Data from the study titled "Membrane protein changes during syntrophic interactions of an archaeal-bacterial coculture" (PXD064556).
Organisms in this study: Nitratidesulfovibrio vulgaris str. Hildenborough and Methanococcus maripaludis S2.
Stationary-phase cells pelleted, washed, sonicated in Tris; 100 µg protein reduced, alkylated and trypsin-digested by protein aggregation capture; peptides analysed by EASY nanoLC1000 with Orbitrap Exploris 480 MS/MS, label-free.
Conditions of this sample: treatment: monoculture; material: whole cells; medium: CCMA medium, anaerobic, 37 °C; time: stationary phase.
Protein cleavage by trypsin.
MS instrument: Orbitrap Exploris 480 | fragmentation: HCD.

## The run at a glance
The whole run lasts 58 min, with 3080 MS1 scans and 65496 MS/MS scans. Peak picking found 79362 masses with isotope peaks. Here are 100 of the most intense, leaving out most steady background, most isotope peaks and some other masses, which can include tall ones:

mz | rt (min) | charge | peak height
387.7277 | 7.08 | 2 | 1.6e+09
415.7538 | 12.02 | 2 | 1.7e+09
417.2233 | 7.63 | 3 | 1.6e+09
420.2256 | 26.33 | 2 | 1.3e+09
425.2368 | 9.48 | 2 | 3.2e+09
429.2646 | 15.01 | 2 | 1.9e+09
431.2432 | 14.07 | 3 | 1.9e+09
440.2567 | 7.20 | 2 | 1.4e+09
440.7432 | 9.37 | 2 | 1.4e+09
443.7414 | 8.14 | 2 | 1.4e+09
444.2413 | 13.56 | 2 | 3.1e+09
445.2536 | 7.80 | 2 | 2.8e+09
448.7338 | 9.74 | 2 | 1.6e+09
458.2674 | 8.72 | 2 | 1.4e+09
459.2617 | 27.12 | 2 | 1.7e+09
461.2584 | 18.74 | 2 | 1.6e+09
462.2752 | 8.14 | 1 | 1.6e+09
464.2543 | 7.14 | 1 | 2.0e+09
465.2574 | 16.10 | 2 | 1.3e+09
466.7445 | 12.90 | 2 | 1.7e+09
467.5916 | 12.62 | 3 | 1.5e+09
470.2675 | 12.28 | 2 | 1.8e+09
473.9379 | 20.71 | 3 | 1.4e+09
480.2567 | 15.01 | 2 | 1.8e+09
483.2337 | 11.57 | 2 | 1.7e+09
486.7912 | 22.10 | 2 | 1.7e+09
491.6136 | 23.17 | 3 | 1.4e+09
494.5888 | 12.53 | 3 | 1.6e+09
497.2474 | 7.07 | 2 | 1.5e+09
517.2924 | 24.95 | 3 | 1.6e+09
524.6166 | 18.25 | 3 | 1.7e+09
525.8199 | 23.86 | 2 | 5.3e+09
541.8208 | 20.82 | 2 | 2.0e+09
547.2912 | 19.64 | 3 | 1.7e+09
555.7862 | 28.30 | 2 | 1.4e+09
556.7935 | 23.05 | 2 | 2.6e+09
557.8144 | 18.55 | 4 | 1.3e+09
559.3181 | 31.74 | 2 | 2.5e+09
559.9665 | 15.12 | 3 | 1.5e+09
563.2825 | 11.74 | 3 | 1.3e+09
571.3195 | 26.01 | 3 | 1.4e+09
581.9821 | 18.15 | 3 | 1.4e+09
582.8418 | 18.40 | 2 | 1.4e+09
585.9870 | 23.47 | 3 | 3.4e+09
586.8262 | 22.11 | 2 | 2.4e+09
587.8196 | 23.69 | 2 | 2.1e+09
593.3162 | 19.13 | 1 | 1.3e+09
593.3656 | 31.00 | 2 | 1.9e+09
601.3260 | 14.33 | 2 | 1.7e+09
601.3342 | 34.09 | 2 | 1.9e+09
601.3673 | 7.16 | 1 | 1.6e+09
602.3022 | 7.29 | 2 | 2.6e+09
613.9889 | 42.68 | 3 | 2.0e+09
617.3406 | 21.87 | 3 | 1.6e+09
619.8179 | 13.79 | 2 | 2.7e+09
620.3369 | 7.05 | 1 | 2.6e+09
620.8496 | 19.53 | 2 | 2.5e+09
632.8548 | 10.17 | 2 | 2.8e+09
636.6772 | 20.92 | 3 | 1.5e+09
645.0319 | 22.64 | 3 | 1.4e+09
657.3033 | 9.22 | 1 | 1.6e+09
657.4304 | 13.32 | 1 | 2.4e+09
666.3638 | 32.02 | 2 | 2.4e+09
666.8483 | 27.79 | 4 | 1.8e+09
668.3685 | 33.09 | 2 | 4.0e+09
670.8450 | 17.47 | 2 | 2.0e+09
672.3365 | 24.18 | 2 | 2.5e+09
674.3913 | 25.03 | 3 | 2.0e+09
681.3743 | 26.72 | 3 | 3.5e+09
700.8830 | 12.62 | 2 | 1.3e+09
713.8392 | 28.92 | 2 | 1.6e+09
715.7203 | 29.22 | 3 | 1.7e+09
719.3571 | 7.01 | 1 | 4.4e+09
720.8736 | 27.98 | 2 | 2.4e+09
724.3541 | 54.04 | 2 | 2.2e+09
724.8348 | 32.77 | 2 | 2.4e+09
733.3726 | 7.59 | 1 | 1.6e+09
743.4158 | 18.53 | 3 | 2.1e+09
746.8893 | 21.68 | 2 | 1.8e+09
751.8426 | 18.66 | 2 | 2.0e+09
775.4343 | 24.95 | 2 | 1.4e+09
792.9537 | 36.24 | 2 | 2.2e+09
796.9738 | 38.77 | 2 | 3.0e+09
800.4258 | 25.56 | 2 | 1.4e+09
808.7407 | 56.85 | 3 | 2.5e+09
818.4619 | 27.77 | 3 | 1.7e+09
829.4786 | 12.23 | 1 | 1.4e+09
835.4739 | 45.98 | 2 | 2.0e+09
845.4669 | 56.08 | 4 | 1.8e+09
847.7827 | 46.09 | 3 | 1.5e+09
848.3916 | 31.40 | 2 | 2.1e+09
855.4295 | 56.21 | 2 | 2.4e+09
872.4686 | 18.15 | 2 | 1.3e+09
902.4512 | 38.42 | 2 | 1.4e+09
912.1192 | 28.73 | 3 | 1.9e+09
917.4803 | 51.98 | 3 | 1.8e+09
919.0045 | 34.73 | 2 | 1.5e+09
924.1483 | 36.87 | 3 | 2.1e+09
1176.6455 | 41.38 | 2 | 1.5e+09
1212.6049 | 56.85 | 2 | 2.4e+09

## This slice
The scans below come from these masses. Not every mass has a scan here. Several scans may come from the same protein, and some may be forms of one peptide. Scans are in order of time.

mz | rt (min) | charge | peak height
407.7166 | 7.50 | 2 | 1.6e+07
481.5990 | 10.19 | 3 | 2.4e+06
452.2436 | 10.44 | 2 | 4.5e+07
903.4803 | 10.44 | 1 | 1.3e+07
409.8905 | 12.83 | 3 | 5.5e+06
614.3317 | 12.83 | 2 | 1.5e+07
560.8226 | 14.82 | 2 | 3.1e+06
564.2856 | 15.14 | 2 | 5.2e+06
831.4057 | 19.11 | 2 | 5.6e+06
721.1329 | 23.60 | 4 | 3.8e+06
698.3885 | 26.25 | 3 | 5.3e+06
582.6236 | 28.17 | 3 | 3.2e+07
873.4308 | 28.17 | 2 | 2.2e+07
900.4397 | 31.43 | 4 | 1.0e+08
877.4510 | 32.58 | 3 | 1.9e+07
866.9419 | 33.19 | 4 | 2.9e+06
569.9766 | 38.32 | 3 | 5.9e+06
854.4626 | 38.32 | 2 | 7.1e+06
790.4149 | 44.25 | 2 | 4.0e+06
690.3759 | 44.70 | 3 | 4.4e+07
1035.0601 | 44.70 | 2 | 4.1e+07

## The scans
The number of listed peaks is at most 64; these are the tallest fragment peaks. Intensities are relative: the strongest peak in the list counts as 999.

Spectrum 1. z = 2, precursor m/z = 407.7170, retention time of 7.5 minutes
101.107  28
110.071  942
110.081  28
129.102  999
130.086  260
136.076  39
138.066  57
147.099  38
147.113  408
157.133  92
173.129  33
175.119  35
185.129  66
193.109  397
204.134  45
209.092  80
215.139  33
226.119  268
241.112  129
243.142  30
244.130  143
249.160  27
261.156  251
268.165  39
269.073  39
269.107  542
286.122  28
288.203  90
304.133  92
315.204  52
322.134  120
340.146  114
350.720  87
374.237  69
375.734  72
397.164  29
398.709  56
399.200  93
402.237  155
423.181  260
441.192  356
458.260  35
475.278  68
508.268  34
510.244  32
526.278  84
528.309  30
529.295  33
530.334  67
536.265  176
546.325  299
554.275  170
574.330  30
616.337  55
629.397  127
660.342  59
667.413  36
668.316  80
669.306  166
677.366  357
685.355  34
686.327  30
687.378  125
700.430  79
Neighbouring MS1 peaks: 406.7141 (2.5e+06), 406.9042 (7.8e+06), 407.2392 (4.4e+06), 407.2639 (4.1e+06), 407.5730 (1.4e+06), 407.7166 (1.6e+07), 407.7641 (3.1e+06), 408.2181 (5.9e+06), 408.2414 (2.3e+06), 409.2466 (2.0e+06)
Candidates, best first:
1. HMATLNK [99%]
Peak labels:
101.107  28 imm K
110.071  942 imm H
110.081  28 unassigned
129.102  999 y1-H2O+
130.086  260 y1-NH3+
136.076  39 unassigned
138.066  57 unassigned
147.099  38 unassigned
147.113  408 y1+
157.133  92 unassigned
173.129  33 unassigned
175.119  35 unassigned
185.129  66 unassigned
193.109  397 unassigned
204.134  45 unassigned
209.092  80 unassigned
215.139  33 int TL
226.119  268 unassigned
241.112  129 a2+
243.142  30 unassigned
244.130  143 y2-NH3+
249.160  27 unassigned
261.156  251 y2+
268.165  39 unassigned
269.073  39 unassigned
269.107  542 b2+
286.122  28 int MAT-H2O
288.203  90 unassigned
304.133  92 int MAT
315.204  52 unassigned
322.134  120 b3-H2O+
340.146  114 b3+
350.720  87 unassigned
374.237  69 y3+
375.734  72 unassigned
397.164  29 unassigned
398.709  56 p-H2O++
399.200  93 p-NH3++
402.237  155 unassigned
423.181  260 b4-H2O+
441.192  356 b4+
458.260  35 y4-NH3+
475.278  68 unassigned
508.268  34 unassigned
510.244  32 unassigned
526.278  84 a5+
528.309  30 unassigned
529.295  33 y5-NH3+
530.334  67 unassigned
536.265  176 b5-H2O+
546.325  299 y5+
554.275  170 b5+
574.330  30 unassigned
616.337  55 unassigned
629.397  127 unassigned
660.342  59 y6-NH3+
667.413  36 unassigned
668.316  80 b6+
669.306  166 unassigned
677.366  357 y6+
685.355  34 unassigned
686.327  30 unassigned
687.378  125 unassigned
700.430  79 unassigned

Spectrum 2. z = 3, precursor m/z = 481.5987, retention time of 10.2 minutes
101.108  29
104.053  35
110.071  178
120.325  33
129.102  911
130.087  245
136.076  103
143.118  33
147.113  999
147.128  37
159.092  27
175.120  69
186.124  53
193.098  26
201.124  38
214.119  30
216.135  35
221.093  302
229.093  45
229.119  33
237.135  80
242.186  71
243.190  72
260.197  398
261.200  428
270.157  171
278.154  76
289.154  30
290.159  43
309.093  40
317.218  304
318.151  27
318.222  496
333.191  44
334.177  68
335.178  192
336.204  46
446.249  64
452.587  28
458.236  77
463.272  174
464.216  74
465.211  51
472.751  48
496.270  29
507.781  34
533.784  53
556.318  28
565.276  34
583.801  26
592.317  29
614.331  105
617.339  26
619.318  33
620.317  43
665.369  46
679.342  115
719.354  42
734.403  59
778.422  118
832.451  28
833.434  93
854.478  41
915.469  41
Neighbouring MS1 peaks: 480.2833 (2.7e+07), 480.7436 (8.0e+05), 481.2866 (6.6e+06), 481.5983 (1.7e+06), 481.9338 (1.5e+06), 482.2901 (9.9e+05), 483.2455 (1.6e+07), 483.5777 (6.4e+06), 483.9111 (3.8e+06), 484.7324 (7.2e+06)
Candidates, best first:
1. SKNVVHVSSQVMK [99%]
Peak labels:
101.108  29 imm K
104.053  35 imm M
110.071  178 imm H
120.325  33 unassigned
129.102  911 y1-H2O+
130.087  245 y1-NH3+
136.076  103 unassigned
143.118  33 unassigned
147.113  999 y1+
147.128  37 unassigned
159.092  27 unassigned
175.120  69 unassigned
186.124  53 unassigned
193.098  26 unassigned
201.124  38 unassigned
214.119  30 unassigned
216.135  35 b2+
221.093  302 unassigned
229.093  45 unassigned
229.119  33 unassigned
237.135  80 unassigned
242.186  71 unassigned
243.190  72 unassigned
260.197  398 unassigned
261.200  428 unassigned
270.157  171 unassigned
278.154  76 y2+
289.154  30 unassigned
290.159  43 unassigned
309.093  40 unassigned
317.218  304 unassigned
318.151  27 unassigned
318.222  496 unassigned
333.191  44 b6++
334.177  68 unassigned
335.178  192 unassigned
336.204  46 int VVH
446.249  64 unassigned
452.587  28 y12+++
458.236  77 y8++
463.272  174 unassigned
464.216  74 unassigned
465.211  51 unassigned
472.751  48 unassigned
496.270  29 unassigned
507.781  34 y9++
533.784  53 b10++
556.318  28 unassigned
565.276  34 unassigned
583.801  26 unassigned
592.317  29 y5+
614.331  105 y11++
617.339  26 unassigned
619.318  33 unassigned
620.317  43 unassigned
665.369  46 b6+
679.342  115 y6+
719.354  42 unassigned
734.403  59 unassigned
778.422  118 y7+
832.451  28 unassigned
833.434  93 unassigned
854.478  41 unassigned
915.469  41 y8+

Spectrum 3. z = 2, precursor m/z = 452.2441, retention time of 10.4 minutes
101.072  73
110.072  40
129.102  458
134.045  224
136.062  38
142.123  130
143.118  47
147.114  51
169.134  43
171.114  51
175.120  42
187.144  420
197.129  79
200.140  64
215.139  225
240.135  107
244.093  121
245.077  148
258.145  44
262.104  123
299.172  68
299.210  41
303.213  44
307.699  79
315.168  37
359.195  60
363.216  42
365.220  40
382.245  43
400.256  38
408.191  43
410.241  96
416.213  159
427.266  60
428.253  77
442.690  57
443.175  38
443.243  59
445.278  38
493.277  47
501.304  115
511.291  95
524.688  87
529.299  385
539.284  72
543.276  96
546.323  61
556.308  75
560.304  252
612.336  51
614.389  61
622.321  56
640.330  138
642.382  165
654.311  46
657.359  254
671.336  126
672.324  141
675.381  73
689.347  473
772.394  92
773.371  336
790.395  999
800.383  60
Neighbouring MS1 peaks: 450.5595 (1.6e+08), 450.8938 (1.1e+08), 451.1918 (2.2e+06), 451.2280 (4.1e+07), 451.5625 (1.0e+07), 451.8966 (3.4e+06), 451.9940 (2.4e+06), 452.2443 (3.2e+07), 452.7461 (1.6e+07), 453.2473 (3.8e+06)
Candidates, best first:
1. ITEKGIQD [99%]
Peak labels:
101.072  73 imm Q
110.072  40 unassigned
129.102  458 unassigned
134.045  224 y1+
136.062  38 unassigned
142.123  130 unassigned
143.118  47 int GI-CO
147.114  51 unassigned
169.134  43 unassigned
171.114  51 int GI
175.120  42 unassigned
187.144  420 a2+
197.129  79 b2-H2O+
200.140  64 unassigned
215.139  225 b2+
240.135  107 int EK-H2O
244.093  121 y2-H2O+
245.077  148 y2-NH3+
258.145  44 int EK
262.104  123 y2+
299.172  68 int GIQ
299.210  41 int KGI
303.213  44 unassigned
307.699  79 unassigned
315.168  37 int EKG
359.195  60 int TEK
363.216  42 unassigned
365.220  40 unassigned
382.245  43 unassigned
400.256  38 unassigned
408.191  43 unassigned
410.241  96 unassigned
416.213  159 int TEKG
427.266  60 int KGIQ
428.253  77 int EKGI
442.690  57 unassigned
443.175  38 unassigned
443.243  59 p-H2O++
445.278  38 unassigned
493.277  47 unassigned
501.304  115 a5+
511.291  95 b5-H2O+
524.688  87 unassigned
529.299  385 b5+
539.284  72 unassigned
543.276  96 y5-NH3+
546.323  61 unassigned
556.308  75 unassigned
560.304  252 y5+
612.336  51 unassigned
614.389  61 a6+
622.321  56 unassigned
640.330  138 unassigned
642.382  165 b6+
654.311  46 unassigned
657.359  254 unassigned
671.336  126 y6-H2O+
672.324  141 y6-NH3+
675.381  73 unassigned
689.347  473 y6+
772.394  92 unassigned
773.371  336 y7-NH3+
790.395  999 y7+
800.383  60 unassigned

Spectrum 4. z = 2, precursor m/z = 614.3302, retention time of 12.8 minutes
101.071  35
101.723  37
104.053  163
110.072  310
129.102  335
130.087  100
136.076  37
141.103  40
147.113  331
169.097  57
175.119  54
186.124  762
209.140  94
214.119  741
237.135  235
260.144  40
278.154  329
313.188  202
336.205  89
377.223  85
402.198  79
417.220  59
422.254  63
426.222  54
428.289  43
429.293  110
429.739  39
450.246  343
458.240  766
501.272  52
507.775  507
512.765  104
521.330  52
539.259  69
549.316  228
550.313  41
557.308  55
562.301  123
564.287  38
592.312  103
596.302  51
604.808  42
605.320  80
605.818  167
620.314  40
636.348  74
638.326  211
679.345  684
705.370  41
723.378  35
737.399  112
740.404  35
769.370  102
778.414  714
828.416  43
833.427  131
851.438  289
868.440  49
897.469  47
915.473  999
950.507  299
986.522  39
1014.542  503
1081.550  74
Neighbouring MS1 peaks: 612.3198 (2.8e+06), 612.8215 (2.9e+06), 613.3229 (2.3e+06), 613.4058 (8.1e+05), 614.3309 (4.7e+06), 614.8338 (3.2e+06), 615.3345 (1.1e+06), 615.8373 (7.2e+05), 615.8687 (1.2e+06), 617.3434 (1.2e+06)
Against scan 2, this peptide measures about 215.13 Da lighter. The peaks in common include that scan's y1+, y2+, y5+, y6+, y7+, y8+, y8++ and y9++. Shifted by that mass, divided by the ion's charge: scan 2's b6+ to 450.246 (b4+ here), b10++ to 426.222 (b8++ here).
Candidates, best first:
1. NVVHVSSQVMK [99%]
Peak labels:
101.071  35 imm Q
101.723  37 unassigned
104.053  163 imm M
110.072  310 imm H
129.102  335 y1-H2O+
130.087  100 y1-NH3+
136.076  37 unassigned
141.103  40 unassigned
147.113  331 y1+
169.097  57 unassigned
175.119  54 unassigned
186.124  762 a2+
209.140  94 int VH-CO
214.119  741 b2+
237.135  235 int VH
260.144  40 y2-H2O+
278.154  329 y2+
313.188  202 b3+
336.205  89 int VVH
377.223  85 y3+
402.198  79 int VSSQ
417.220  59 b8-H2O++
422.254  63 a4+
426.222  54 b8++
428.289  43 unassigned
429.293  110 unassigned
429.739  39 unassigned
450.246  343 b4+
458.240  766 y8++
501.272  52 unassigned
507.775  507 y9++
512.765  104 unassigned
521.330  52 unassigned
539.259  69 unassigned
549.316  228 b5+
550.313  41 unassigned
557.308  55 y10++
562.301  123 unassigned
564.287  38 unassigned
592.312  103 y5+
596.302  51 unassigned
604.808  42 unassigned
605.320  80 p-H2O++
605.818  167 p-NH3++
620.314  40 unassigned
636.348  74 b6+
638.326  211 unassigned
679.345  684 y6+
705.370  41 b7-H2O+
723.378  35 b7+
737.399  112 unassigned
740.404  35 unassigned
769.370  102 unassigned
778.414  714 y7+
828.416  43 unassigned
833.427  131 b8-H2O+
851.438  289 b8+
868.440  49 unassigned
897.469  47 y8-H2O+
915.473  999 y8+
950.507  299 b9+
986.522  39 unassigned
1014.542  503 y9+
1081.550  74 b10+

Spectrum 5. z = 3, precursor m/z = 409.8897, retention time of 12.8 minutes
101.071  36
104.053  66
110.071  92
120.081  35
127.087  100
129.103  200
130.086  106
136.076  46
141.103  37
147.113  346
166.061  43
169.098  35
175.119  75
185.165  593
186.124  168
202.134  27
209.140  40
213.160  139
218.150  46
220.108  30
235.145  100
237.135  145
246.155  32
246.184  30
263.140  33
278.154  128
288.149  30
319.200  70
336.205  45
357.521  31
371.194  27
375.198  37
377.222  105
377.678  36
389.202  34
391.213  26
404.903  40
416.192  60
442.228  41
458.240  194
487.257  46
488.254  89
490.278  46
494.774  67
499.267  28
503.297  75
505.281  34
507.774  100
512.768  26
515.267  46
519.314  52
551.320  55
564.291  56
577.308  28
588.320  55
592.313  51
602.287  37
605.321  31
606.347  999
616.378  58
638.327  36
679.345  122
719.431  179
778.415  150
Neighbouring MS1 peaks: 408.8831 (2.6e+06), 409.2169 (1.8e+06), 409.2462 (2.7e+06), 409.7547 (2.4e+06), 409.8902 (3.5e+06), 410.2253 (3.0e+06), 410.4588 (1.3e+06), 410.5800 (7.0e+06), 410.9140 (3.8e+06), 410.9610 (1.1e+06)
Same neutral mass as scan 4, in a different charge state and at about the same time. Recurring here: that scan's y1+, y2+, y3+, y5+, y6+, y7+, y8++ and y9++.
Candidates, best first:
1. NVVHVSSQVMK [99%]
Peak labels:
101.071  36 imm Q
104.053  66 imm M
110.071  92 imm H
120.081  35 unassigned
127.087  100 unassigned
129.103  200 y1-H2O+
130.086  106 y1-NH3+
136.076  46 unassigned
141.103  37 unassigned
147.113  346 y1+
166.061  43 unassigned
169.098  35 unassigned
175.119  75 unassigned
185.165  593 unassigned
186.124  168 a2+
202.134  27 unassigned
209.140  40 unassigned
213.160  139 unassigned
218.150  46 unassigned
220.108  30 unassigned
235.145  100 unassigned
237.135  145 unassigned
246.155  32 unassigned
246.184  30 unassigned
263.140  33 unassigned
278.154  128 y2+
288.149  30 y5-NH3++
319.200  70 unassigned
336.205  45 int VVH
357.521  31 unassigned
371.194  27 unassigned
375.198  37 unassigned
377.222  105 y3+
377.678  36 unassigned
389.202  34 unassigned
391.213  26 unassigned
404.903  40 unassigned
416.192  60 unassigned
442.228  41 unassigned
458.240  194 y8++
487.257  46 unassigned
488.254  89 y4-NH3+
490.278  46 unassigned
494.774  67 unassigned
499.267  28 unassigned
503.297  75 unassigned
505.281  34 y4+
507.774  100 y9++
512.768  26 unassigned
515.267  46 unassigned
519.314  52 unassigned
551.320  55 unassigned
564.291  56 unassigned
577.308  28 unassigned
588.320  55 unassigned
592.313  51 y5+
602.287  37 unassigned
605.321  31 unassigned
606.347  999 unassigned
616.378  58 unassigned
638.327  36 unassigned
679.345  122 y6+
719.431  179 unassigned
778.415  150 y7+

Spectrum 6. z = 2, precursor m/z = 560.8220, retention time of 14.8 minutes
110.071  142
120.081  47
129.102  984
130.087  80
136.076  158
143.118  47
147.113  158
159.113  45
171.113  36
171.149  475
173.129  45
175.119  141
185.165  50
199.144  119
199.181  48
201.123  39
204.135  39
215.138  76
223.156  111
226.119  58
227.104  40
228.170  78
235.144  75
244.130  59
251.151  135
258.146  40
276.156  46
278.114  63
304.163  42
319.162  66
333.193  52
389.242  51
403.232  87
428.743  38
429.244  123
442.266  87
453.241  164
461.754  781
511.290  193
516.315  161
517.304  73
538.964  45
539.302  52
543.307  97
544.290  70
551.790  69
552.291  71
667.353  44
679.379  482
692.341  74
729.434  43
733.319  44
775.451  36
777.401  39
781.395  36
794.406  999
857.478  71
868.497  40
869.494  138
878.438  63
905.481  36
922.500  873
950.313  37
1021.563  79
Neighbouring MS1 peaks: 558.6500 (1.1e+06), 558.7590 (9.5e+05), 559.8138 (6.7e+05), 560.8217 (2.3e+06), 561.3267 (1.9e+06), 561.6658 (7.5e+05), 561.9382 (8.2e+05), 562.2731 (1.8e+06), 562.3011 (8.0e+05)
Candidates, best first:
1. VVKDYIVRE [99%]
Peak labels:
110.071  142 unassigned
120.081  47 unassigned
129.102  984 unassigned
130.087  80 unassigned
136.076  158 imm Y
143.118  47 unassigned
147.113  158 unassigned
159.113  45 unassigned
171.113  36 unassigned
171.149  475 a2+
173.129  45 unassigned
175.119  141 unassigned
185.165  50 unassigned
199.144  119 b2+
199.181  48 unassigned
201.123  39 unassigned
204.135  39 unassigned
215.138  76 unassigned
223.156  111 unassigned
226.119  58 unassigned
227.104  40 unassigned
228.170  78 int VK
235.144  75 unassigned
244.130  59 int KD
251.151  135 unassigned
258.146  40 unassigned
276.156  46 unassigned
278.114  63 unassigned
304.163  42 y2+
319.162  66 unassigned
333.193  52 unassigned
389.242  51 unassigned
403.232  87 y3+
428.743  38 unassigned
429.244  123 unassigned
442.266  87 b4+
453.241  164 y7-NH3++
461.754  781 y7++
511.290  193 y8++
516.315  161 y4+
517.304  73 unassigned
538.964  45 unassigned
539.302  52 unassigned
543.307  97 unassigned
544.290  70 unassigned
551.790  69 unassigned
552.291  71 unassigned
667.353  44 unassigned
679.379  482 y5+
692.341  74 unassigned
729.434  43 unassigned
733.319  44 unassigned
775.451  36 unassigned
777.401  39 unassigned
781.395  36 unassigned
794.406  999 y6+
857.478  71 unassigned
868.497  40 unassigned
869.494  138 unassigned
878.438  63 unassigned
905.481  36 y7-NH3+
922.500  873 y7+
950.313  37 unassigned
1021.563  79 y8+

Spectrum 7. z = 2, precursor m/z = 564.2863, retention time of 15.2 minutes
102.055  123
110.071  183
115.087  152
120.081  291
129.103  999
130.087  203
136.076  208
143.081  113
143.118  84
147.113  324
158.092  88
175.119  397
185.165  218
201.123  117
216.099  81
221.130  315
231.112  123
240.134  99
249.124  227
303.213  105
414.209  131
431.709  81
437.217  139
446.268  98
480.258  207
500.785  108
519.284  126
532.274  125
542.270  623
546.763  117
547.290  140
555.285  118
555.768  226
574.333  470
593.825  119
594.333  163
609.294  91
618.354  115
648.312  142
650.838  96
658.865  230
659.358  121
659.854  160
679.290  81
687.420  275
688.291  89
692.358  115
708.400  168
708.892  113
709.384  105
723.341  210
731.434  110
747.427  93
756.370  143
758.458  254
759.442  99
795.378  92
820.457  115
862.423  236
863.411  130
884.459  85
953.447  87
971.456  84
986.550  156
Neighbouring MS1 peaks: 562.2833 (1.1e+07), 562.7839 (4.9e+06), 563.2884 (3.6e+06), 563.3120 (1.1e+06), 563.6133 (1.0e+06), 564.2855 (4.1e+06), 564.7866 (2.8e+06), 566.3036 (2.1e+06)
Candidates, best first:
1. TFRNEFTGR [99%]
Peak labels:
102.055  123 imm E
110.071  183 unassigned
115.087  152 unassigned
120.081  291 imm F
129.103  999 unassigned
130.087  203 unassigned
136.076  208 unassigned
143.081  113 unassigned
143.118  84 unassigned
147.113  324 unassigned
158.092  88 y1-NH3+
175.119  397 y1+
185.165  218 unassigned
201.123  117 unassigned
216.099  81 unassigned
221.130  315 a2+
231.112  123 b2-H2O+
240.134  99 unassigned
249.124  227 b2+
303.213  105 unassigned
414.209  131 unassigned
431.709  81 y7-NH3++
437.217  139 unassigned
446.268  98 unassigned
480.258  207 y4+
500.785  108 unassigned
519.284  126 unassigned
532.274  125 unassigned
542.270  623 unassigned
546.763  117 unassigned
547.290  140 unassigned
555.285  118 p-H2O++
555.768  226 p-NH3++
574.333  470 unassigned
593.825  119 unassigned
594.333  163 unassigned
609.294  91 y5+
618.354  115 unassigned
648.312  142 b5+
650.838  96 unassigned
658.865  230 unassigned
659.358  121 unassigned
659.854  160 unassigned
679.290  81 unassigned
687.420  275 unassigned
688.291  89 unassigned
692.358  115 unassigned
708.400  168 unassigned
708.892  113 unassigned
709.384  105 unassigned
723.341  210 y6+
731.434  110 unassigned
747.427  93 unassigned
756.370  143 unassigned
758.458  254 unassigned
759.442  99 unassigned
795.378  92 b6+
820.457  115 unassigned
862.423  236 y7-NH3+
863.411  130 unassigned
884.459  85 unassigned
953.447  87 b8+
971.456  84 unassigned
986.550  156 unassigned

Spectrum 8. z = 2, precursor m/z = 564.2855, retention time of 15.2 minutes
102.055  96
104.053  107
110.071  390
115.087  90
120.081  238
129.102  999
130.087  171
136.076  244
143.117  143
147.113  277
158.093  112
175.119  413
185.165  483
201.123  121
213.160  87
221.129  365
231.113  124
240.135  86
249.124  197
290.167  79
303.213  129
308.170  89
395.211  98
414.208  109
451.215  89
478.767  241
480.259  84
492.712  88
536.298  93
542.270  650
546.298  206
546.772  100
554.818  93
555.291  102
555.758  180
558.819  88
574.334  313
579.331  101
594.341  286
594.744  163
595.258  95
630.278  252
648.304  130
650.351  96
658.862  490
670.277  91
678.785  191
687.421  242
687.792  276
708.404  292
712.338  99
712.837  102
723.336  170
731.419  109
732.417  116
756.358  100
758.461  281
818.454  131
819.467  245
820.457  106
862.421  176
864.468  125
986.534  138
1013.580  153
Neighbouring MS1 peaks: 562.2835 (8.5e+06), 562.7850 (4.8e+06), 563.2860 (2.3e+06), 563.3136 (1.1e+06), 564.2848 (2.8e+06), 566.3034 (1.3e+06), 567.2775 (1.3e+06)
Same precursor as scan 7 and at about the same time. The peaks in common include that scan's b2+, b5+, y1+, y4+ and y6+.
Candidates, best first:
1. TFRNEFTGR [60%]
Peak labels:
102.055  96 imm E
104.053  107 unassigned
110.071  390 unassigned
115.087  90 unassigned
120.081  238 imm F
129.102  999 unassigned
130.087  171 unassigned
136.076  244 unassigned
143.117  143 unassigned
147.113  277 unassigned
158.093  112 y1-NH3+
175.119  413 y1+
185.165  483 unassigned
201.123  121 unassigned
213.160  87 unassigned
221.129  365 a2+
231.113  124 b2-H2O+
240.135  86 unassigned
249.124  197 b2+
290.167  79 unassigned
303.213  129 unassigned
308.170  89 unassigned
395.211  98 unassigned
414.208  109 unassigned
451.215  89 unassigned
478.767  241 unassigned
480.259  84 y4+
492.712  88 unassigned
536.298  93 unassigned
542.270  650 unassigned
546.298  206 unassigned
546.772  100 unassigned
554.818  93 unassigned
555.291  102 unassigned
555.758  180 unassigned
558.819  88 unassigned
574.334  313 unassigned
579.331  101 unassigned
594.341  286 unassigned
594.744  163 unassigned
595.258  95 unassigned
630.278  252 unassigned
648.304  130 b5+
650.351  96 unassigned
658.862  490 unassigned
670.277  91 unassigned
678.785  191 unassigned
687.421  242 unassigned
687.792  276 unassigned
708.404  292 unassigned
712.338  99 unassigned
712.837  102 unassigned
723.336  170 y6+
731.419  109 unassigned
732.417  116 unassigned
756.358  100 unassigned
758.461  281 unassigned
818.454  131 unassigned
819.467  245 unassigned
820.457  106 unassigned
862.421  176 y7-NH3+
864.468  125 unassigned
986.534  138 unassigned
1013.580  153 unassigned

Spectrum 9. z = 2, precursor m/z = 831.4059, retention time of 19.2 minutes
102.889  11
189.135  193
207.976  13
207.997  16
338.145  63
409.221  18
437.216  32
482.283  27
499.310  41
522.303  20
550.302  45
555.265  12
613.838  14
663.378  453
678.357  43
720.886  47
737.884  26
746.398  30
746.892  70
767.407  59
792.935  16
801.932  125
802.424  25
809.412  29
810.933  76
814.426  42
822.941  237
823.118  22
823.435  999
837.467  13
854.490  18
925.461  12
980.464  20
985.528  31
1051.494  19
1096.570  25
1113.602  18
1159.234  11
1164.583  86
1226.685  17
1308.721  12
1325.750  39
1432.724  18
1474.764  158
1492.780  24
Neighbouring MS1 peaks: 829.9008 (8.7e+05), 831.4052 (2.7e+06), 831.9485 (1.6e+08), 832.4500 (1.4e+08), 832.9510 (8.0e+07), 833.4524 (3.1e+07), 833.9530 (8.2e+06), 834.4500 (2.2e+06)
Candidates, best first: unassigned

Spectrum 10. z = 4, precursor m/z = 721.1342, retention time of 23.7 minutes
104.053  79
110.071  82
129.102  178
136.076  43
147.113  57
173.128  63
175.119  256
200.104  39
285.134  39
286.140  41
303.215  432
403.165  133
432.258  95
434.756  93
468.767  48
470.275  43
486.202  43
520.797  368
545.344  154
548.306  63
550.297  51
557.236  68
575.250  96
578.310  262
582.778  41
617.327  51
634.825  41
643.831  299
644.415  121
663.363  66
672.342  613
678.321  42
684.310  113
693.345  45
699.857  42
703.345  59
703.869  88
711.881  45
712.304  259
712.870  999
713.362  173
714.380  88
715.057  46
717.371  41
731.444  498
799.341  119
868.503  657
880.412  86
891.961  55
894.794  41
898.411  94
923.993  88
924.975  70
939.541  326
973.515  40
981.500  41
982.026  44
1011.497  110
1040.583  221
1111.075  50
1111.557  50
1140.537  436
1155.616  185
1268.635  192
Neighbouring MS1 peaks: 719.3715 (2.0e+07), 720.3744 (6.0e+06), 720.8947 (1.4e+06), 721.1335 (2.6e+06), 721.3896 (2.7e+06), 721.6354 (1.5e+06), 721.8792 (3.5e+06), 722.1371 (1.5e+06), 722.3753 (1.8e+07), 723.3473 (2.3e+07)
Candidates, best first:
1. SLKNHKDIYSAGIHIGDLEEISGKEK [90%]
Peak labels:
104.053  79 unassigned
110.071  82 imm H
129.102  178 y1-H2O+
136.076  43 imm Y
147.113  57 y1+
173.128  63 a2+
175.119  256 unassigned
200.104  39 unassigned
285.134  39 unassigned
286.140  41 unassigned
303.215  432 unassigned
403.165  133 unassigned
432.258  95 unassigned
434.756  93 unassigned
468.767  48 b8++
470.275  43 unassigned
486.202  43 unassigned
520.797  368 unassigned
545.344  154 unassigned
548.306  63 y5+
550.297  51 b9++
557.236  68 unassigned
575.250  96 unassigned
578.310  262 unassigned
582.778  41 unassigned
617.327  51 b17+++
634.825  41 unassigned
643.831  299 unassigned
644.415  121 unassigned
663.363  66 unassigned
672.342  613 unassigned
678.321  42 unassigned
684.310  113 unassigned
693.345  45 unassigned
699.857  42 unassigned
703.345  59 unassigned
703.869  88 unassigned
711.881  45 unassigned
712.304  259 unassigned
712.870  999 unassigned
713.362  173 unassigned
714.380  88 b13++
715.057  46 unassigned
717.371  41 unassigned
731.444  498 unassigned
799.341  119 unassigned
868.503  657 unassigned
880.412  86 unassigned
891.961  55 y17++
894.794  41 unassigned
898.411  94 unassigned
923.993  88 unassigned
924.975  70 unassigned
939.541  326 unassigned
973.515  40 y18++
981.500  41 unassigned
982.026  44 b18++
1011.497  110 unassigned
1040.583  221 unassigned
1111.075  50 b20++
1111.557  50 unassigned
1140.537  436 unassigned
1155.616  185 unassigned
1268.635  192 y23-NH3++

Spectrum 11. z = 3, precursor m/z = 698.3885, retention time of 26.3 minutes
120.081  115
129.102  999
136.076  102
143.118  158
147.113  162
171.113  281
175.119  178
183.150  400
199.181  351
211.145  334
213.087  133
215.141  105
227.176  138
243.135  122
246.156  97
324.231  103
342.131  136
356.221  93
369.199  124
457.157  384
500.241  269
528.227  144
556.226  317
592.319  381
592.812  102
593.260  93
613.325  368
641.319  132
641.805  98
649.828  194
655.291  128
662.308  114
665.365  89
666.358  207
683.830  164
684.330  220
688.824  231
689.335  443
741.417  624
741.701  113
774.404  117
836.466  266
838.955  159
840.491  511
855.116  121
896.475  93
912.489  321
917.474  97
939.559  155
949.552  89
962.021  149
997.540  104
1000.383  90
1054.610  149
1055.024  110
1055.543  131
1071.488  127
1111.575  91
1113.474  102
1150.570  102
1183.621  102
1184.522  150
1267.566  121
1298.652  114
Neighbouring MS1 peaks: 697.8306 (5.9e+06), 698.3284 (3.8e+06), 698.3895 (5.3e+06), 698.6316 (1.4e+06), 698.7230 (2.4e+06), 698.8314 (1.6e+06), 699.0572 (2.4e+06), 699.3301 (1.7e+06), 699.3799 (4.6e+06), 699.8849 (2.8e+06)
Candidates, best first:
1. VAVFNENKELLGIGKYNGK [90%]
Peak labels:
120.081  115 imm F
129.102  999 y1-H2O+
136.076  102 imm Y
143.118  158 a2+
147.113  162 y1+
171.113  281 b2+
175.119  178 unassigned
183.150  400 unassigned
199.181  351 unassigned
211.145  334 unassigned
213.087  133 unassigned
215.141  105 unassigned
227.176  138 unassigned
243.135  122 unassigned
246.156  97 unassigned
324.231  103 unassigned
342.131  136 unassigned
356.221  93 unassigned
369.199  124 unassigned
457.157  384 unassigned
500.241  269 unassigned
528.227  144 unassigned
556.226  317 unassigned
592.319  381 unassigned
592.812  102 unassigned
593.260  93 unassigned
613.325  368 unassigned
641.319  132 unassigned
641.805  98 unassigned
649.828  194 unassigned
655.291  128 unassigned
662.308  114 unassigned
665.365  89 y18+++
666.358  207 y6+
683.830  164 unassigned
684.330  220 unassigned
688.824  231 unassigned
689.335  443 unassigned
741.417  624 unassigned
741.701  113 unassigned
774.404  117 unassigned
836.466  266 y8+
838.955  159 y15++
840.491  511 unassigned
855.116  121 unassigned
896.475  93 unassigned
912.489  321 y16++
917.474  97 unassigned
939.559  155 unassigned
949.552  89 y9+
962.021  149 y17++
997.540  104 y18++
1000.383  90 unassigned
1054.610  149 unassigned
1055.024  110 unassigned
1055.543  131 unassigned
1071.488  127 unassigned
1111.575  91 unassigned
1113.474  102 unassigned
1150.570  102 unassigned
1183.621  102 unassigned
1184.522  150 unassigned
1267.566  121 unassigned
1298.652  114 unassigned

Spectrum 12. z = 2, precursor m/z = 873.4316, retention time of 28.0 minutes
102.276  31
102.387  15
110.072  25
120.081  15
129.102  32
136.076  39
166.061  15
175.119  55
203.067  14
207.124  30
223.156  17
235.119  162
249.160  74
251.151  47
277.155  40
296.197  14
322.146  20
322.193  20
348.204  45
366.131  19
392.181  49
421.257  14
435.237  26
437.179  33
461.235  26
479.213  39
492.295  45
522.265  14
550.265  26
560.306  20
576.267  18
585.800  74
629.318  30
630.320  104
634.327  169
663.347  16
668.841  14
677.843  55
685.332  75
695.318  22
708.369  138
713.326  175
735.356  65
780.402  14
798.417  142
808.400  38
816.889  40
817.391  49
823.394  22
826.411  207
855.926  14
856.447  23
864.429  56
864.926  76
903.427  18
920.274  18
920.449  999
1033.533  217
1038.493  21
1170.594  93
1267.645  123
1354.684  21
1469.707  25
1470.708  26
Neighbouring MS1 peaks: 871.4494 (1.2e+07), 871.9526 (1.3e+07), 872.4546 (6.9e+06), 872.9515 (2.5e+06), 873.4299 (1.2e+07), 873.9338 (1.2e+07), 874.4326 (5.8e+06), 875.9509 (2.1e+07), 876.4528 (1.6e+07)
Candidates, best first:
1. LYDSPHLPDSEAVFR [99%]
Peak labels:
102.276  31 unassigned
102.387  15 unassigned
110.072  25 imm H
120.081  15 imm F
129.102  32 unassigned
136.076  39 imm Y
166.061  15 unassigned
175.119  55 y1+
203.067  14 int DS
207.124  30 int PH-CO
223.156  17 int HL-CO
235.119  162 int PH
249.160  74 a2+
251.151  47 int HL
277.155  40 b2+
296.197  14 unassigned
322.146  20 unassigned
322.193  20 unassigned
348.204  45 int PHL
366.131  19 int YDS
392.181  49 b3+
421.257  14 y3+
435.237  26 int SPHL
437.179  33 int DSPH
461.235  26 unassigned
479.213  39 b4+
492.295  45 y4+
522.265  14 unassigned
550.265  26 unassigned
560.306  20 unassigned
576.267  18 b5+
585.800  74 y10++
629.318  30 unassigned
630.320  104 unassigned
634.327  169 y11++
663.347  16 unassigned
668.841  14 y12-H2O++
677.843  55 y12++
685.332  75 a6+
695.318  22 b6-H2O+
708.369  138 y6+
713.326  175 b6+
735.356  65 y13++
780.402  14 unassigned
798.417  142 a7+
808.400  38 b7-H2O+
816.889  40 y14++
817.391  49 y14++ isotope
823.394  22 y7+
826.411  207 b7+
855.926  14 unassigned
856.447  23 unassigned
864.429  56 p-H2O++
864.926  76 p-H2O++ isotope
903.427  18 y8-NH3+
920.274  18 unassigned
920.449  999 y8+
1033.533  217 y9+
1038.493  21 b9+
1170.594  93 y10+
1267.645  123 y11+
1354.684  21 y12+
1469.707  25 y13+
1470.708  26 y13+ isotope

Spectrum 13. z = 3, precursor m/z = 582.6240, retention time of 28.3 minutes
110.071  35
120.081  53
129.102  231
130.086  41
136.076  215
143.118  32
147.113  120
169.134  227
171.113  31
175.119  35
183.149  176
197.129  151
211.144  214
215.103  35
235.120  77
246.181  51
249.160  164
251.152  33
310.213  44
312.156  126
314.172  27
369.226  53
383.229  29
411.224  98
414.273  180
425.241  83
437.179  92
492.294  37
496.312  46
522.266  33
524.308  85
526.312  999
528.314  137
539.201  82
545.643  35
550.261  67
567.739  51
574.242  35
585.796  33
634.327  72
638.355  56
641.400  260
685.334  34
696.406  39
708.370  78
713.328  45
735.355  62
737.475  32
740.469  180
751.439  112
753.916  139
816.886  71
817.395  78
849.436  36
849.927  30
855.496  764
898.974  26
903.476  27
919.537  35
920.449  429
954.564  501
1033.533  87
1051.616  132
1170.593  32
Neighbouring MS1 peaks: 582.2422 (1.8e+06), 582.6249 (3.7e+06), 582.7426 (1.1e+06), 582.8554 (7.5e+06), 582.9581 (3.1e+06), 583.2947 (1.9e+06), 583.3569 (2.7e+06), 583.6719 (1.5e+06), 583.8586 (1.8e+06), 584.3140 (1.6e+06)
The same neutral mass as scan 12, at another charge and at about the same time. Recurring here: scan 12's y6+, y8+, y9+, y10+, y10++, y11++, y13++ and y14++.
Candidates, best first:
1. LYDSPHLPDSEAVFR [99%]
Peak labels:
110.071  35 imm H
120.081  53 imm F
129.102  231 unassigned
130.086  41 unassigned
136.076  215 imm Y
143.118  32 unassigned
147.113  120 unassigned
169.134  227 unassigned
171.113  31 unassigned
175.119  35 y1+
183.149  176 unassigned
197.129  151 unassigned
211.144  214 unassigned
215.103  35 unassigned
235.120  77 unassigned
246.181  51 unassigned
249.160  164 a2+
251.152  33 unassigned
310.213  44 unassigned
312.156  126 unassigned
314.172  27 unassigned
369.226  53 unassigned
383.229  29 unassigned
411.224  98 unassigned
414.273  180 unassigned
425.241  83 unassigned
437.179  92 unassigned
492.294  37 y4+
496.312  46 unassigned
522.266  33 unassigned
524.308  85 unassigned
526.312  999 unassigned
528.314  137 unassigned
539.201  82 unassigned
545.643  35 unassigned
550.261  67 unassigned
567.739  51 unassigned
574.242  35 unassigned
585.796  33 y10++
634.327  72 y11++
638.355  56 unassigned
641.400  260 unassigned
685.334  34 a6+
696.406  39 unassigned
708.370  78 y6+
713.328  45 b6+
735.355  62 y13++
737.475  32 unassigned
740.469  180 unassigned
751.439  112 unassigned
753.916  139 unassigned
816.886  71 y14++
817.395  78 y14++ isotope
849.436  36 unassigned
849.927  30 unassigned
855.496  764 unassigned
898.974  26 unassigned
903.476  27 unassigned
919.537  35 unassigned
920.449  429 y8+
954.564  501 unassigned
1033.533  87 y9+
1051.616  132 unassigned
1170.593  32 y10+
Apparently also in the isolation window: LPVDVLNPAVK [z=2] - y1+ 147.113, b2+ 211.144, y2+ 246.181, b3+ 310.213, y4+ 414.273, b4+ 425.241, b5+ 524.308, y5+ 528.314, y6+ 641.400, y7+ 740.469, b7+ 751.439, y8+ 855.496, y9+ 954.564, y10+ 1051.616

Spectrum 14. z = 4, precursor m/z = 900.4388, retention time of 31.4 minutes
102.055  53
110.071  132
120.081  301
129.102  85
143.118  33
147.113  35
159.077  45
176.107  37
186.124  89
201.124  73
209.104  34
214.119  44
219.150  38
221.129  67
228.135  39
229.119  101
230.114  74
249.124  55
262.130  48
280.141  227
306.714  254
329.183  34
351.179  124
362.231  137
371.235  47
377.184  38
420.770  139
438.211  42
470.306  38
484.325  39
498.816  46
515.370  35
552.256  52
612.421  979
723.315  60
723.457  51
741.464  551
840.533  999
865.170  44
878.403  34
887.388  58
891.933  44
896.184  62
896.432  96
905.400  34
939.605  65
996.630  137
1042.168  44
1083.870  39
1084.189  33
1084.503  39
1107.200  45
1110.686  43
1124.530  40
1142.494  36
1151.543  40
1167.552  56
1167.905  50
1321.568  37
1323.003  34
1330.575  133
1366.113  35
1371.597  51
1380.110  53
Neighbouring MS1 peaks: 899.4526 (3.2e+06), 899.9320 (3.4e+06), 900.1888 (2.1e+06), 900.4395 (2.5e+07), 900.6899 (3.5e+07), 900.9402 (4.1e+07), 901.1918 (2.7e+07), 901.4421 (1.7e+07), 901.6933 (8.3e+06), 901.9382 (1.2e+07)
Candidates, best first: unidentified

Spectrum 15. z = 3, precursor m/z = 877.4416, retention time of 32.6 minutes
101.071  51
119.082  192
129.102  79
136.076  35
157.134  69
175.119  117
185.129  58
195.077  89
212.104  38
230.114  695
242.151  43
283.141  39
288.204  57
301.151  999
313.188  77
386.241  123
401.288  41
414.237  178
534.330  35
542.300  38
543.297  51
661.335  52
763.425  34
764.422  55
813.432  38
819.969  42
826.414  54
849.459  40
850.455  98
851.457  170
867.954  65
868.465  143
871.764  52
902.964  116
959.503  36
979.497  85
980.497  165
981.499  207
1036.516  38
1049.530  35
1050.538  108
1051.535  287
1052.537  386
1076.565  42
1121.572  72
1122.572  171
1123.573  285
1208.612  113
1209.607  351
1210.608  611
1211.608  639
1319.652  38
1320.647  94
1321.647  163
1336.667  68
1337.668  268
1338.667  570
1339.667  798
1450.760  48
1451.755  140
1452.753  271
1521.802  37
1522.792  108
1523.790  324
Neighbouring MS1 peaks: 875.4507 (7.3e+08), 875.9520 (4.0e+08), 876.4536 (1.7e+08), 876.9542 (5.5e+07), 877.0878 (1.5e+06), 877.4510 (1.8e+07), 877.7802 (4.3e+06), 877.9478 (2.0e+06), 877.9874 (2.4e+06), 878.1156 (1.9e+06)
Candidates, best first:
1. LYDSPHLPDSEAVFRITEKGIQD [60%]
Peak labels:
101.071  51 imm Q
119.082  192 unassigned
129.102  79 unassigned
136.076  35 imm Y
157.134  69 unassigned
175.119  117 unassigned
185.129  58 unassigned
195.077  89 unassigned
212.104  38 unassigned
230.114  695 unassigned
242.151  43 unassigned
283.141  39 unassigned
288.204  57 unassigned
301.151  999 unassigned
313.188  77 unassigned
386.241  123 unassigned
401.288  41 unassigned
414.237  178 unassigned
534.330  35 unassigned
542.300  38 y5-H2O+
543.297  51 unassigned
661.335  52 unassigned
763.425  34 unassigned
764.422  55 unassigned
813.432  38 unassigned
819.969  42 unassigned
826.414  54 b7+
849.459  40 unassigned
850.455  98 unassigned
851.457  170 unassigned
867.954  65 unassigned
868.465  143 unassigned
871.764  52 p-NH3+++
902.964  116 y16++
959.503  36 y17++
979.497  85 unassigned
980.497  165 unassigned
981.499  207 unassigned
1036.516  38 unassigned
1049.530  35 unassigned
1050.538  108 unassigned
1051.535  287 unassigned
1052.537  386 unassigned
1076.565  42 y19++
1121.572  72 unassigned
1122.572  171 unassigned
1123.573  285 unassigned
1208.612  113 unassigned
1209.607  351 unassigned
1210.608  611 unassigned
1211.608  639 unassigned
1319.652  38 unassigned
1320.647  94 unassigned
1321.647  163 unassigned
1336.667  68 unassigned
1337.668  268 unassigned
1338.667  570 unassigned
1339.667  798 unassigned
1450.760  48 unassigned
1451.755  140 unassigned
1452.753  271 unassigned
1521.802  37 unassigned
1522.792  108 unassigned
1523.790  324 unassigned

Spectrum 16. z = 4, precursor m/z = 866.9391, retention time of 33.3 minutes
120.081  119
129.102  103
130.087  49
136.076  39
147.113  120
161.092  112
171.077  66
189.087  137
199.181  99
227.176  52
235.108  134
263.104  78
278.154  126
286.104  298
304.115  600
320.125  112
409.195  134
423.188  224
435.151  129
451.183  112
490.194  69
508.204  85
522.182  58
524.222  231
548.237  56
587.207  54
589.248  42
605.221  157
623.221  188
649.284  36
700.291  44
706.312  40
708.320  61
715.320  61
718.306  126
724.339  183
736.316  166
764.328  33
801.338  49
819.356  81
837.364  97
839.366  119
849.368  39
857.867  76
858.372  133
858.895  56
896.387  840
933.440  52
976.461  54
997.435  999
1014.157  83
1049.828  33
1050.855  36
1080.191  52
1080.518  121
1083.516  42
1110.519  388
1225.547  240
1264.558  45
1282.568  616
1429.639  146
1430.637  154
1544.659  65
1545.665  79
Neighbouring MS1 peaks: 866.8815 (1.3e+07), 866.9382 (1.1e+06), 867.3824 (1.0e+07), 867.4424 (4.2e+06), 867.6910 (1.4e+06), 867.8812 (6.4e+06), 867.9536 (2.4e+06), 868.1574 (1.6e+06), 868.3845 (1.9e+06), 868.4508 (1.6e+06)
Candidates, best first: no reliable match
Several fragments fit a peptide of similar m/z: TSDFGDLTGDTVDMMK [z=2] - y1+ 147.113, b2+ 189.087, y2+ 278.154, b3+ 304.115, y3+ 409.195, b4+ 451.183, b5+ 508.204, y4+ 524.222, y6+ 724.339, b7+ 736.316, b8+ 837.364, y7+ 839.366, y8+ 896.387, y9+ 997.435, y10+ 1110.519, y11+ 1225.547, y12+ 1282.568, y13+ 1429.639, y14+ 1544.659

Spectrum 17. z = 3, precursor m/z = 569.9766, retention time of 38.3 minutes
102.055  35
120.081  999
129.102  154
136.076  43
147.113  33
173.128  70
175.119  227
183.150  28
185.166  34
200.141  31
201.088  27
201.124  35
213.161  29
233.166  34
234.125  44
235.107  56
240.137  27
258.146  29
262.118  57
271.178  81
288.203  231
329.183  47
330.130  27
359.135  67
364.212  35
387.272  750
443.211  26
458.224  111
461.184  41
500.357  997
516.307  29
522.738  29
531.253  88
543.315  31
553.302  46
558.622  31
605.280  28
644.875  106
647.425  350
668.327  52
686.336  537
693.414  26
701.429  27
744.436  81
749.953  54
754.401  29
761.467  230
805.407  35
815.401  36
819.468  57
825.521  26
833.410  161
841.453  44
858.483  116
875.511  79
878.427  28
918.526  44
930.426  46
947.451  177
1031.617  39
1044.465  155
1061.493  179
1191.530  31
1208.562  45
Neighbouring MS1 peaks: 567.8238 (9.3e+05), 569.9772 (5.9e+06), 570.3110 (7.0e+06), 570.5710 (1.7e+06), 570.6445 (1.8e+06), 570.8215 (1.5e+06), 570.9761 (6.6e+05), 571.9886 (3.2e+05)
Candidates, best first:
1. KAEELDFNNFLVLR [99%]
Peak labels:
102.055  35 imm E
120.081  999 imm F
129.102  154 unassigned
136.076  43 unassigned
147.113  33 unassigned
173.128  70 unassigned
175.119  227 y1+
183.150  28 unassigned
185.166  34 int LV-CO
200.141  31 b2+
201.088  27 int AE
201.124  35 unassigned
213.161  29 int LV
233.166  34 unassigned
234.125  44 int FN-CO
235.107  56 unassigned
240.137  27 unassigned
258.146  29 unassigned
262.118  57 int FN
271.178  81 y2-NH3+
288.203  231 y2+
329.183  47 b3+
330.130  27 int AEE
359.135  67 unassigned
364.212  35 unassigned
387.272  750 y3+
443.211  26 int AEEL
458.224  111 b4+
461.184  41 unassigned
500.357  997 y4+
516.307  29 unassigned
522.738  29 b9-NH3++
531.253  88 b9++
543.315  31 unassigned
553.302  46 b5-H2O+
558.622  31 unassigned
605.280  28 unassigned
644.875  106 unassigned
647.425  350 y5+
668.327  52 b6-H2O+
686.336  537 b6+
693.414  26 unassigned
701.429  27 unassigned
744.436  81 y6-NH3+
749.953  54 unassigned
754.401  29 unassigned
761.467  230 y6+
805.407  35 a7+
815.401  36 b7-H2O+
819.468  57 unassigned
825.521  26 unassigned
833.410  161 b7+
841.453  44 unassigned
858.483  116 y7-NH3+
875.511  79 y7+
878.427  28 unassigned
918.526  44 unassigned
930.426  46 b8-NH3+
947.451  177 b8+
1031.617  39 unassigned
1044.465  155 b9-NH3+
1061.493  179 b9+
1191.530  31 b10-NH3+
1208.562  45 b10+

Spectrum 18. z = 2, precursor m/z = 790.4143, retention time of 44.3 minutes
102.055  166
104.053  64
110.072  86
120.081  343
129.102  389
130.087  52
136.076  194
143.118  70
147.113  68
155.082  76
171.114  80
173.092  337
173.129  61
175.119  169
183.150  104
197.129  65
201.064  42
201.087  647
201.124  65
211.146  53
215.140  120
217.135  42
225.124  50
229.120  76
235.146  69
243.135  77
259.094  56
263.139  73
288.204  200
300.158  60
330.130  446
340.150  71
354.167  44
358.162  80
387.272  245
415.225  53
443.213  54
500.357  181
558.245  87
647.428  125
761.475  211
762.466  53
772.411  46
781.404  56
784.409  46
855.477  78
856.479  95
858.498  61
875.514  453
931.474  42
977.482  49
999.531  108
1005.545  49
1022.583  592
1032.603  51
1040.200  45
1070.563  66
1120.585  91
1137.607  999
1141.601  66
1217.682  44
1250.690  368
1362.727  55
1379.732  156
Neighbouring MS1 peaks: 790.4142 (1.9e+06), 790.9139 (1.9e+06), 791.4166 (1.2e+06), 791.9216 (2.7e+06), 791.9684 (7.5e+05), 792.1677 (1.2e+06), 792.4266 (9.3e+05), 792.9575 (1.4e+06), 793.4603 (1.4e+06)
Against scan 17, the neutral mass is about 128.09 Da lighter. Recurring here: scan 17's y1+, y2+, y3+, y4+, y5+, y6+ and y7+. Shifted by that mass: that scan's b3+ to 201.087 (b2+ here), b4+ to 330.130 (b3+ here), b6+ to 558.245 (b5+ here).
Candidates, best first:
1. AEELDFNNFLVLR [99%]
Peak labels:
102.055  166 imm E
104.053  64 unassigned
110.072  86 unassigned
120.081  343 imm F
129.102  389 unassigned
130.087  52 unassigned
136.076  194 unassigned
143.118  70 unassigned
147.113  68 unassigned
155.082  76 unassigned
171.114  80 unassigned
173.092  337 a2+
173.129  61 unassigned
175.119  169 y1+
183.150  104 unassigned
197.129  65 unassigned
201.064  42 unassigned
201.087  647 b2+
201.124  65 int LD-CO
211.146  53 unassigned
215.140  120 int EL-CO
217.135  42 unassigned
225.124  50 int EL-H2O
229.120  76 int LD
235.146  69 unassigned
243.135  77 int EL
259.094  56 int EE
263.139  73 unassigned
288.204  200 y2+
300.158  60 unassigned
330.130  446 b3+
340.150  71 int ELD-H2O
354.167  44 unassigned
358.162  80 int ELD
387.272  245 y3+
415.225  53 unassigned
443.213  54 b4+
500.357  181 y4+
558.245  87 b5+
647.428  125 y5+
761.475  211 y6+
762.466  53 unassigned
772.411  46 unassigned
781.404  56 p-H2O++
784.409  46 unassigned
855.477  78 unassigned
856.479  95 unassigned
858.498  61 unassigned
875.514  453 y7+
931.474  42 unassigned
977.482  49 unassigned
999.531  108 unassigned
1005.545  49 y8-NH3+
1022.583  592 y8+
1032.603  51 unassigned
1040.200  45 unassigned
1070.563  66 unassigned
1120.585  91 y9-NH3+
1137.607  999 y9+
1141.601  66 unassigned
1217.682  44 unassigned
1250.690  368 y10+
1362.727  55 unassigned
1379.732  156 y11+

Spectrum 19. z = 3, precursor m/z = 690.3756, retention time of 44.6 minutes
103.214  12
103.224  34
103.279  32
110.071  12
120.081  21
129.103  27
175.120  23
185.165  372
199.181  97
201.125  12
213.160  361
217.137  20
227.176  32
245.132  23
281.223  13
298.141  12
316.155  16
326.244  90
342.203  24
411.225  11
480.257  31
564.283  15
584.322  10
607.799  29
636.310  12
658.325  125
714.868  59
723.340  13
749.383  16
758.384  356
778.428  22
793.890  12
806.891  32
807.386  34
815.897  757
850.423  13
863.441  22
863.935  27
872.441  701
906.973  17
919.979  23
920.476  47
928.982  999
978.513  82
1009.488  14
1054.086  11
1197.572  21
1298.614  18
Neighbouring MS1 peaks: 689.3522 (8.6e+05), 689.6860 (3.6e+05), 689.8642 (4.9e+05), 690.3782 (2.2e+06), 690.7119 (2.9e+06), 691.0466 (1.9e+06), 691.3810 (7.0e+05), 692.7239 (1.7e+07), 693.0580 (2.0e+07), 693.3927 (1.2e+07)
Relative to scan 7, the neutral mass is about 941.55 Da heavier. Recurring here: scan 7's y1+, y4+ and y6+.
Candidates, best first:
1. LVIIDSLTSTFRNEFTGR [99%]
Peak labels:
103.214  12 unassigned
103.224  34 unassigned
103.279  32 unassigned
110.071  12 unassigned
120.081  21 imm F
129.103  27 unassigned
175.120  23 y1+
185.165  372 a2+
199.181  97 int II-CO
201.125  12 int SL
213.160  361 b2+
217.137  20 unassigned
227.176  32 int II
245.132  23 unassigned
281.223  13 unassigned
298.141  12 unassigned
316.155  16 unassigned
326.244  90 b3+
342.203  24 int IID
411.225  11 unassigned
480.257  31 y4+
564.283  15 y9++
584.322  10 unassigned
607.799  29 y10++
636.310  12 unassigned
658.325  125 y11++
714.868  59 y12++
723.340  13 y6+
749.383  16 y13-H2O++
758.384  356 y13++
778.428  22 unassigned
793.890  12 unassigned
806.891  32 y14-H2O++
807.386  34 y14-NH3++
815.897  757 y14++
850.423  13 unassigned
863.441  22 y15-H2O++
863.935  27 y15-NH3++
872.441  701 y15++
906.973  17 unassigned
919.979  23 y16-H2O++
920.476  47 y16-NH3++
928.982  999 y16++
978.513  82 y17++
1009.488  14 y8-NH3+
1054.086  11 unassigned
1197.572  21 y10-NH3+
1298.614  18 y11-NH3+

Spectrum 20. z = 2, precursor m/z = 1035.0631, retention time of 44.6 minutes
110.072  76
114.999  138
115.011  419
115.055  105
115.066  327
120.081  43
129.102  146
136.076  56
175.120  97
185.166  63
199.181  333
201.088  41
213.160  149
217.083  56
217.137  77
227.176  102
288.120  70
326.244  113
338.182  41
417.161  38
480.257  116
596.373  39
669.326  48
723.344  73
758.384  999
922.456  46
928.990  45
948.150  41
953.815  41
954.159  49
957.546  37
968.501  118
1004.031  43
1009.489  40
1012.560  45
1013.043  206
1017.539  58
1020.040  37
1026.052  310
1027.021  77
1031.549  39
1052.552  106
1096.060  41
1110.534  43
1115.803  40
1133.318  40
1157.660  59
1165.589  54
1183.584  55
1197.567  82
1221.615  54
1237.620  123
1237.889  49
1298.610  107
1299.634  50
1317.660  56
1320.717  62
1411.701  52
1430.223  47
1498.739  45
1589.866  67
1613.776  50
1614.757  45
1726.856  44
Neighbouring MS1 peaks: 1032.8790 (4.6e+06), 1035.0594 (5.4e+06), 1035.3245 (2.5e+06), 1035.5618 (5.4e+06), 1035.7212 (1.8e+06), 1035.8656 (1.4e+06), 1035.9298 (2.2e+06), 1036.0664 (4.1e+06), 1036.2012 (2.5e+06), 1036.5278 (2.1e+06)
Same neutral mass as scan 19, in a different charge state and at about the same time. Recurring here: that scan's b2+, b3+, y1+, y4+, y6+, y13++ and y16++.
Candidates, best first:
1. LVIIDSLTSTFRNEFTGR [90%]
Peak labels:
110.072  76 unassigned
114.999  138 unassigned
115.011  419 unassigned
115.055  105 unassigned
115.066  327 unassigned
120.081  43 imm F
129.102  146 unassigned
136.076  56 unassigned
175.120  97 y1+
185.166  63 a2+
199.181  333 unassigned
201.088  41 unassigned
213.160  149 b2+
217.083  56 unassigned
217.137  77 unassigned
227.176  102 unassigned
288.120  70 unassigned
326.244  113 b3+
338.182  41 unassigned
417.161  38 unassigned
480.257  116 y4+
596.373  39 unassigned
669.326  48 unassigned
723.344  73 y6+
758.384  999 y13++
922.456  46 unassigned
928.990  45 y16++
948.150  41 unassigned
953.815  41 unassigned
954.159  49 unassigned
957.546  37 unassigned
968.501  118 unassigned
1004.031  43 unassigned
1009.489  40 y8-NH3+
1012.560  45 unassigned
1013.043  206 unassigned
1017.539  58 unassigned
1020.040  37 unassigned
1026.052  310 p-H2O++
1027.021  77 unassigned
1031.549  39 unassigned
1052.552  106 unassigned
1096.060  41 unassigned
1110.534  43 y9-NH3+
1115.803  40 unassigned
1133.318  40 unassigned
1157.660  59 unassigned
1165.589  54 unassigned
1183.584  55 unassigned
1197.567  82 y10-NH3+
1221.615  54 unassigned
1237.620  123 unassigned
1237.889  49 unassigned
1298.610  107 y11-NH3+
1299.634  50 unassigned
1317.660  56 unassigned
1320.717  62 unassigned
1411.701  52 y12-NH3+
1430.223  47 unassigned
1498.739  45 y13-NH3+
1589.866  67 b14+
1613.776  50 y14-NH3+
1614.757  45 unassigned
1726.856  44 y15-NH3+

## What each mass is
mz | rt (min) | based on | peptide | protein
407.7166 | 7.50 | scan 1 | HMATLNK | radA
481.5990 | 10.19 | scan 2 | SKNVVHVSSQVMK | 60S ribosome subunit biogenesis protein NIP7 (Q6M1A1)
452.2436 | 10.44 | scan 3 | ITEKGIQD | radA
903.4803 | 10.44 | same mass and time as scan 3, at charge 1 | ITEKGIQD | radA
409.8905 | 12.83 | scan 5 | NVVHVSSQVMK | 60S ribosome subunit biogenesis protein NIP7 (Q6M1A1)
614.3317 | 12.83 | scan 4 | NVVHVSSQVMK | 60S ribosome subunit biogenesis protein NIP7 (Q6M1A1)
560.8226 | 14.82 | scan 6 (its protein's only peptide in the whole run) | VVKDYIVRE | Na+/H+ antiporter MnhB subunit-related protein domain-containing protein (Q6LWT0) (rests on one peptide)
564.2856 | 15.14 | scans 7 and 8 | TFRNEFTGR | radA
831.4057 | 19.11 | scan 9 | no label | -
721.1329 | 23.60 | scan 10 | SLKNHKDIYSAGIHIGDLEEISGKEK | 60S ribosome subunit biogenesis protein NIP7 (Q6M1A1)
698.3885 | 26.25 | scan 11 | VAVFNENKELLGIGKYNGK | 60S ribosome subunit biogenesis protein NIP7 (Q6M1A1)
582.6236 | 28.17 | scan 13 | LYDSPHLPDSEAVFR | radA
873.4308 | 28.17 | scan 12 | LYDSPHLPDSEAVFR | radA
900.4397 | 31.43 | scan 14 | no label | -
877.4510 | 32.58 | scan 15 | LYDSPHLPDSEAVFRITEKGIQD (uncertain) | radA, if the peptide is right
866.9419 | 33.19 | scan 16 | no label | -
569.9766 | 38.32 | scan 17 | KAEELDFNNFLVLR | 60S ribosome subunit biogenesis protein NIP7 (Q6M1A1)
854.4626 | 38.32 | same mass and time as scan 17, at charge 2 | KAEELDFNNFLVLR | 60S ribosome subunit biogenesis protein NIP7 (Q6M1A1)
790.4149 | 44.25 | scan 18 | AEELDFNNFLVLR | 60S ribosome subunit biogenesis protein NIP7 (Q6M1A1)
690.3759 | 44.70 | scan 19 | LVIIDSLTSTFRNEFTGR | radA
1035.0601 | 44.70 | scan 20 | LVIIDSLTSTFRNEFTGR | radA

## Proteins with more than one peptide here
- Scans 1, 3, 7, 12, 13, 19 and 20: 5 peptides of DNA repair and recombination protein RadA (radA, P0CW59). These scans cover residues 207-224, 237-243 and 300-322 of its 322 residues. Scans 8 and 15 may belong here too.
- Scans 2, 4, 5, 10, 11, 17 and 18: 6 peptides of 60S ribosome subunit biogenesis protein NIP7 (MMP0016, Q6M1A1). These scans cover residues 25-38, 41-79 and 129-147 of its 163 residues.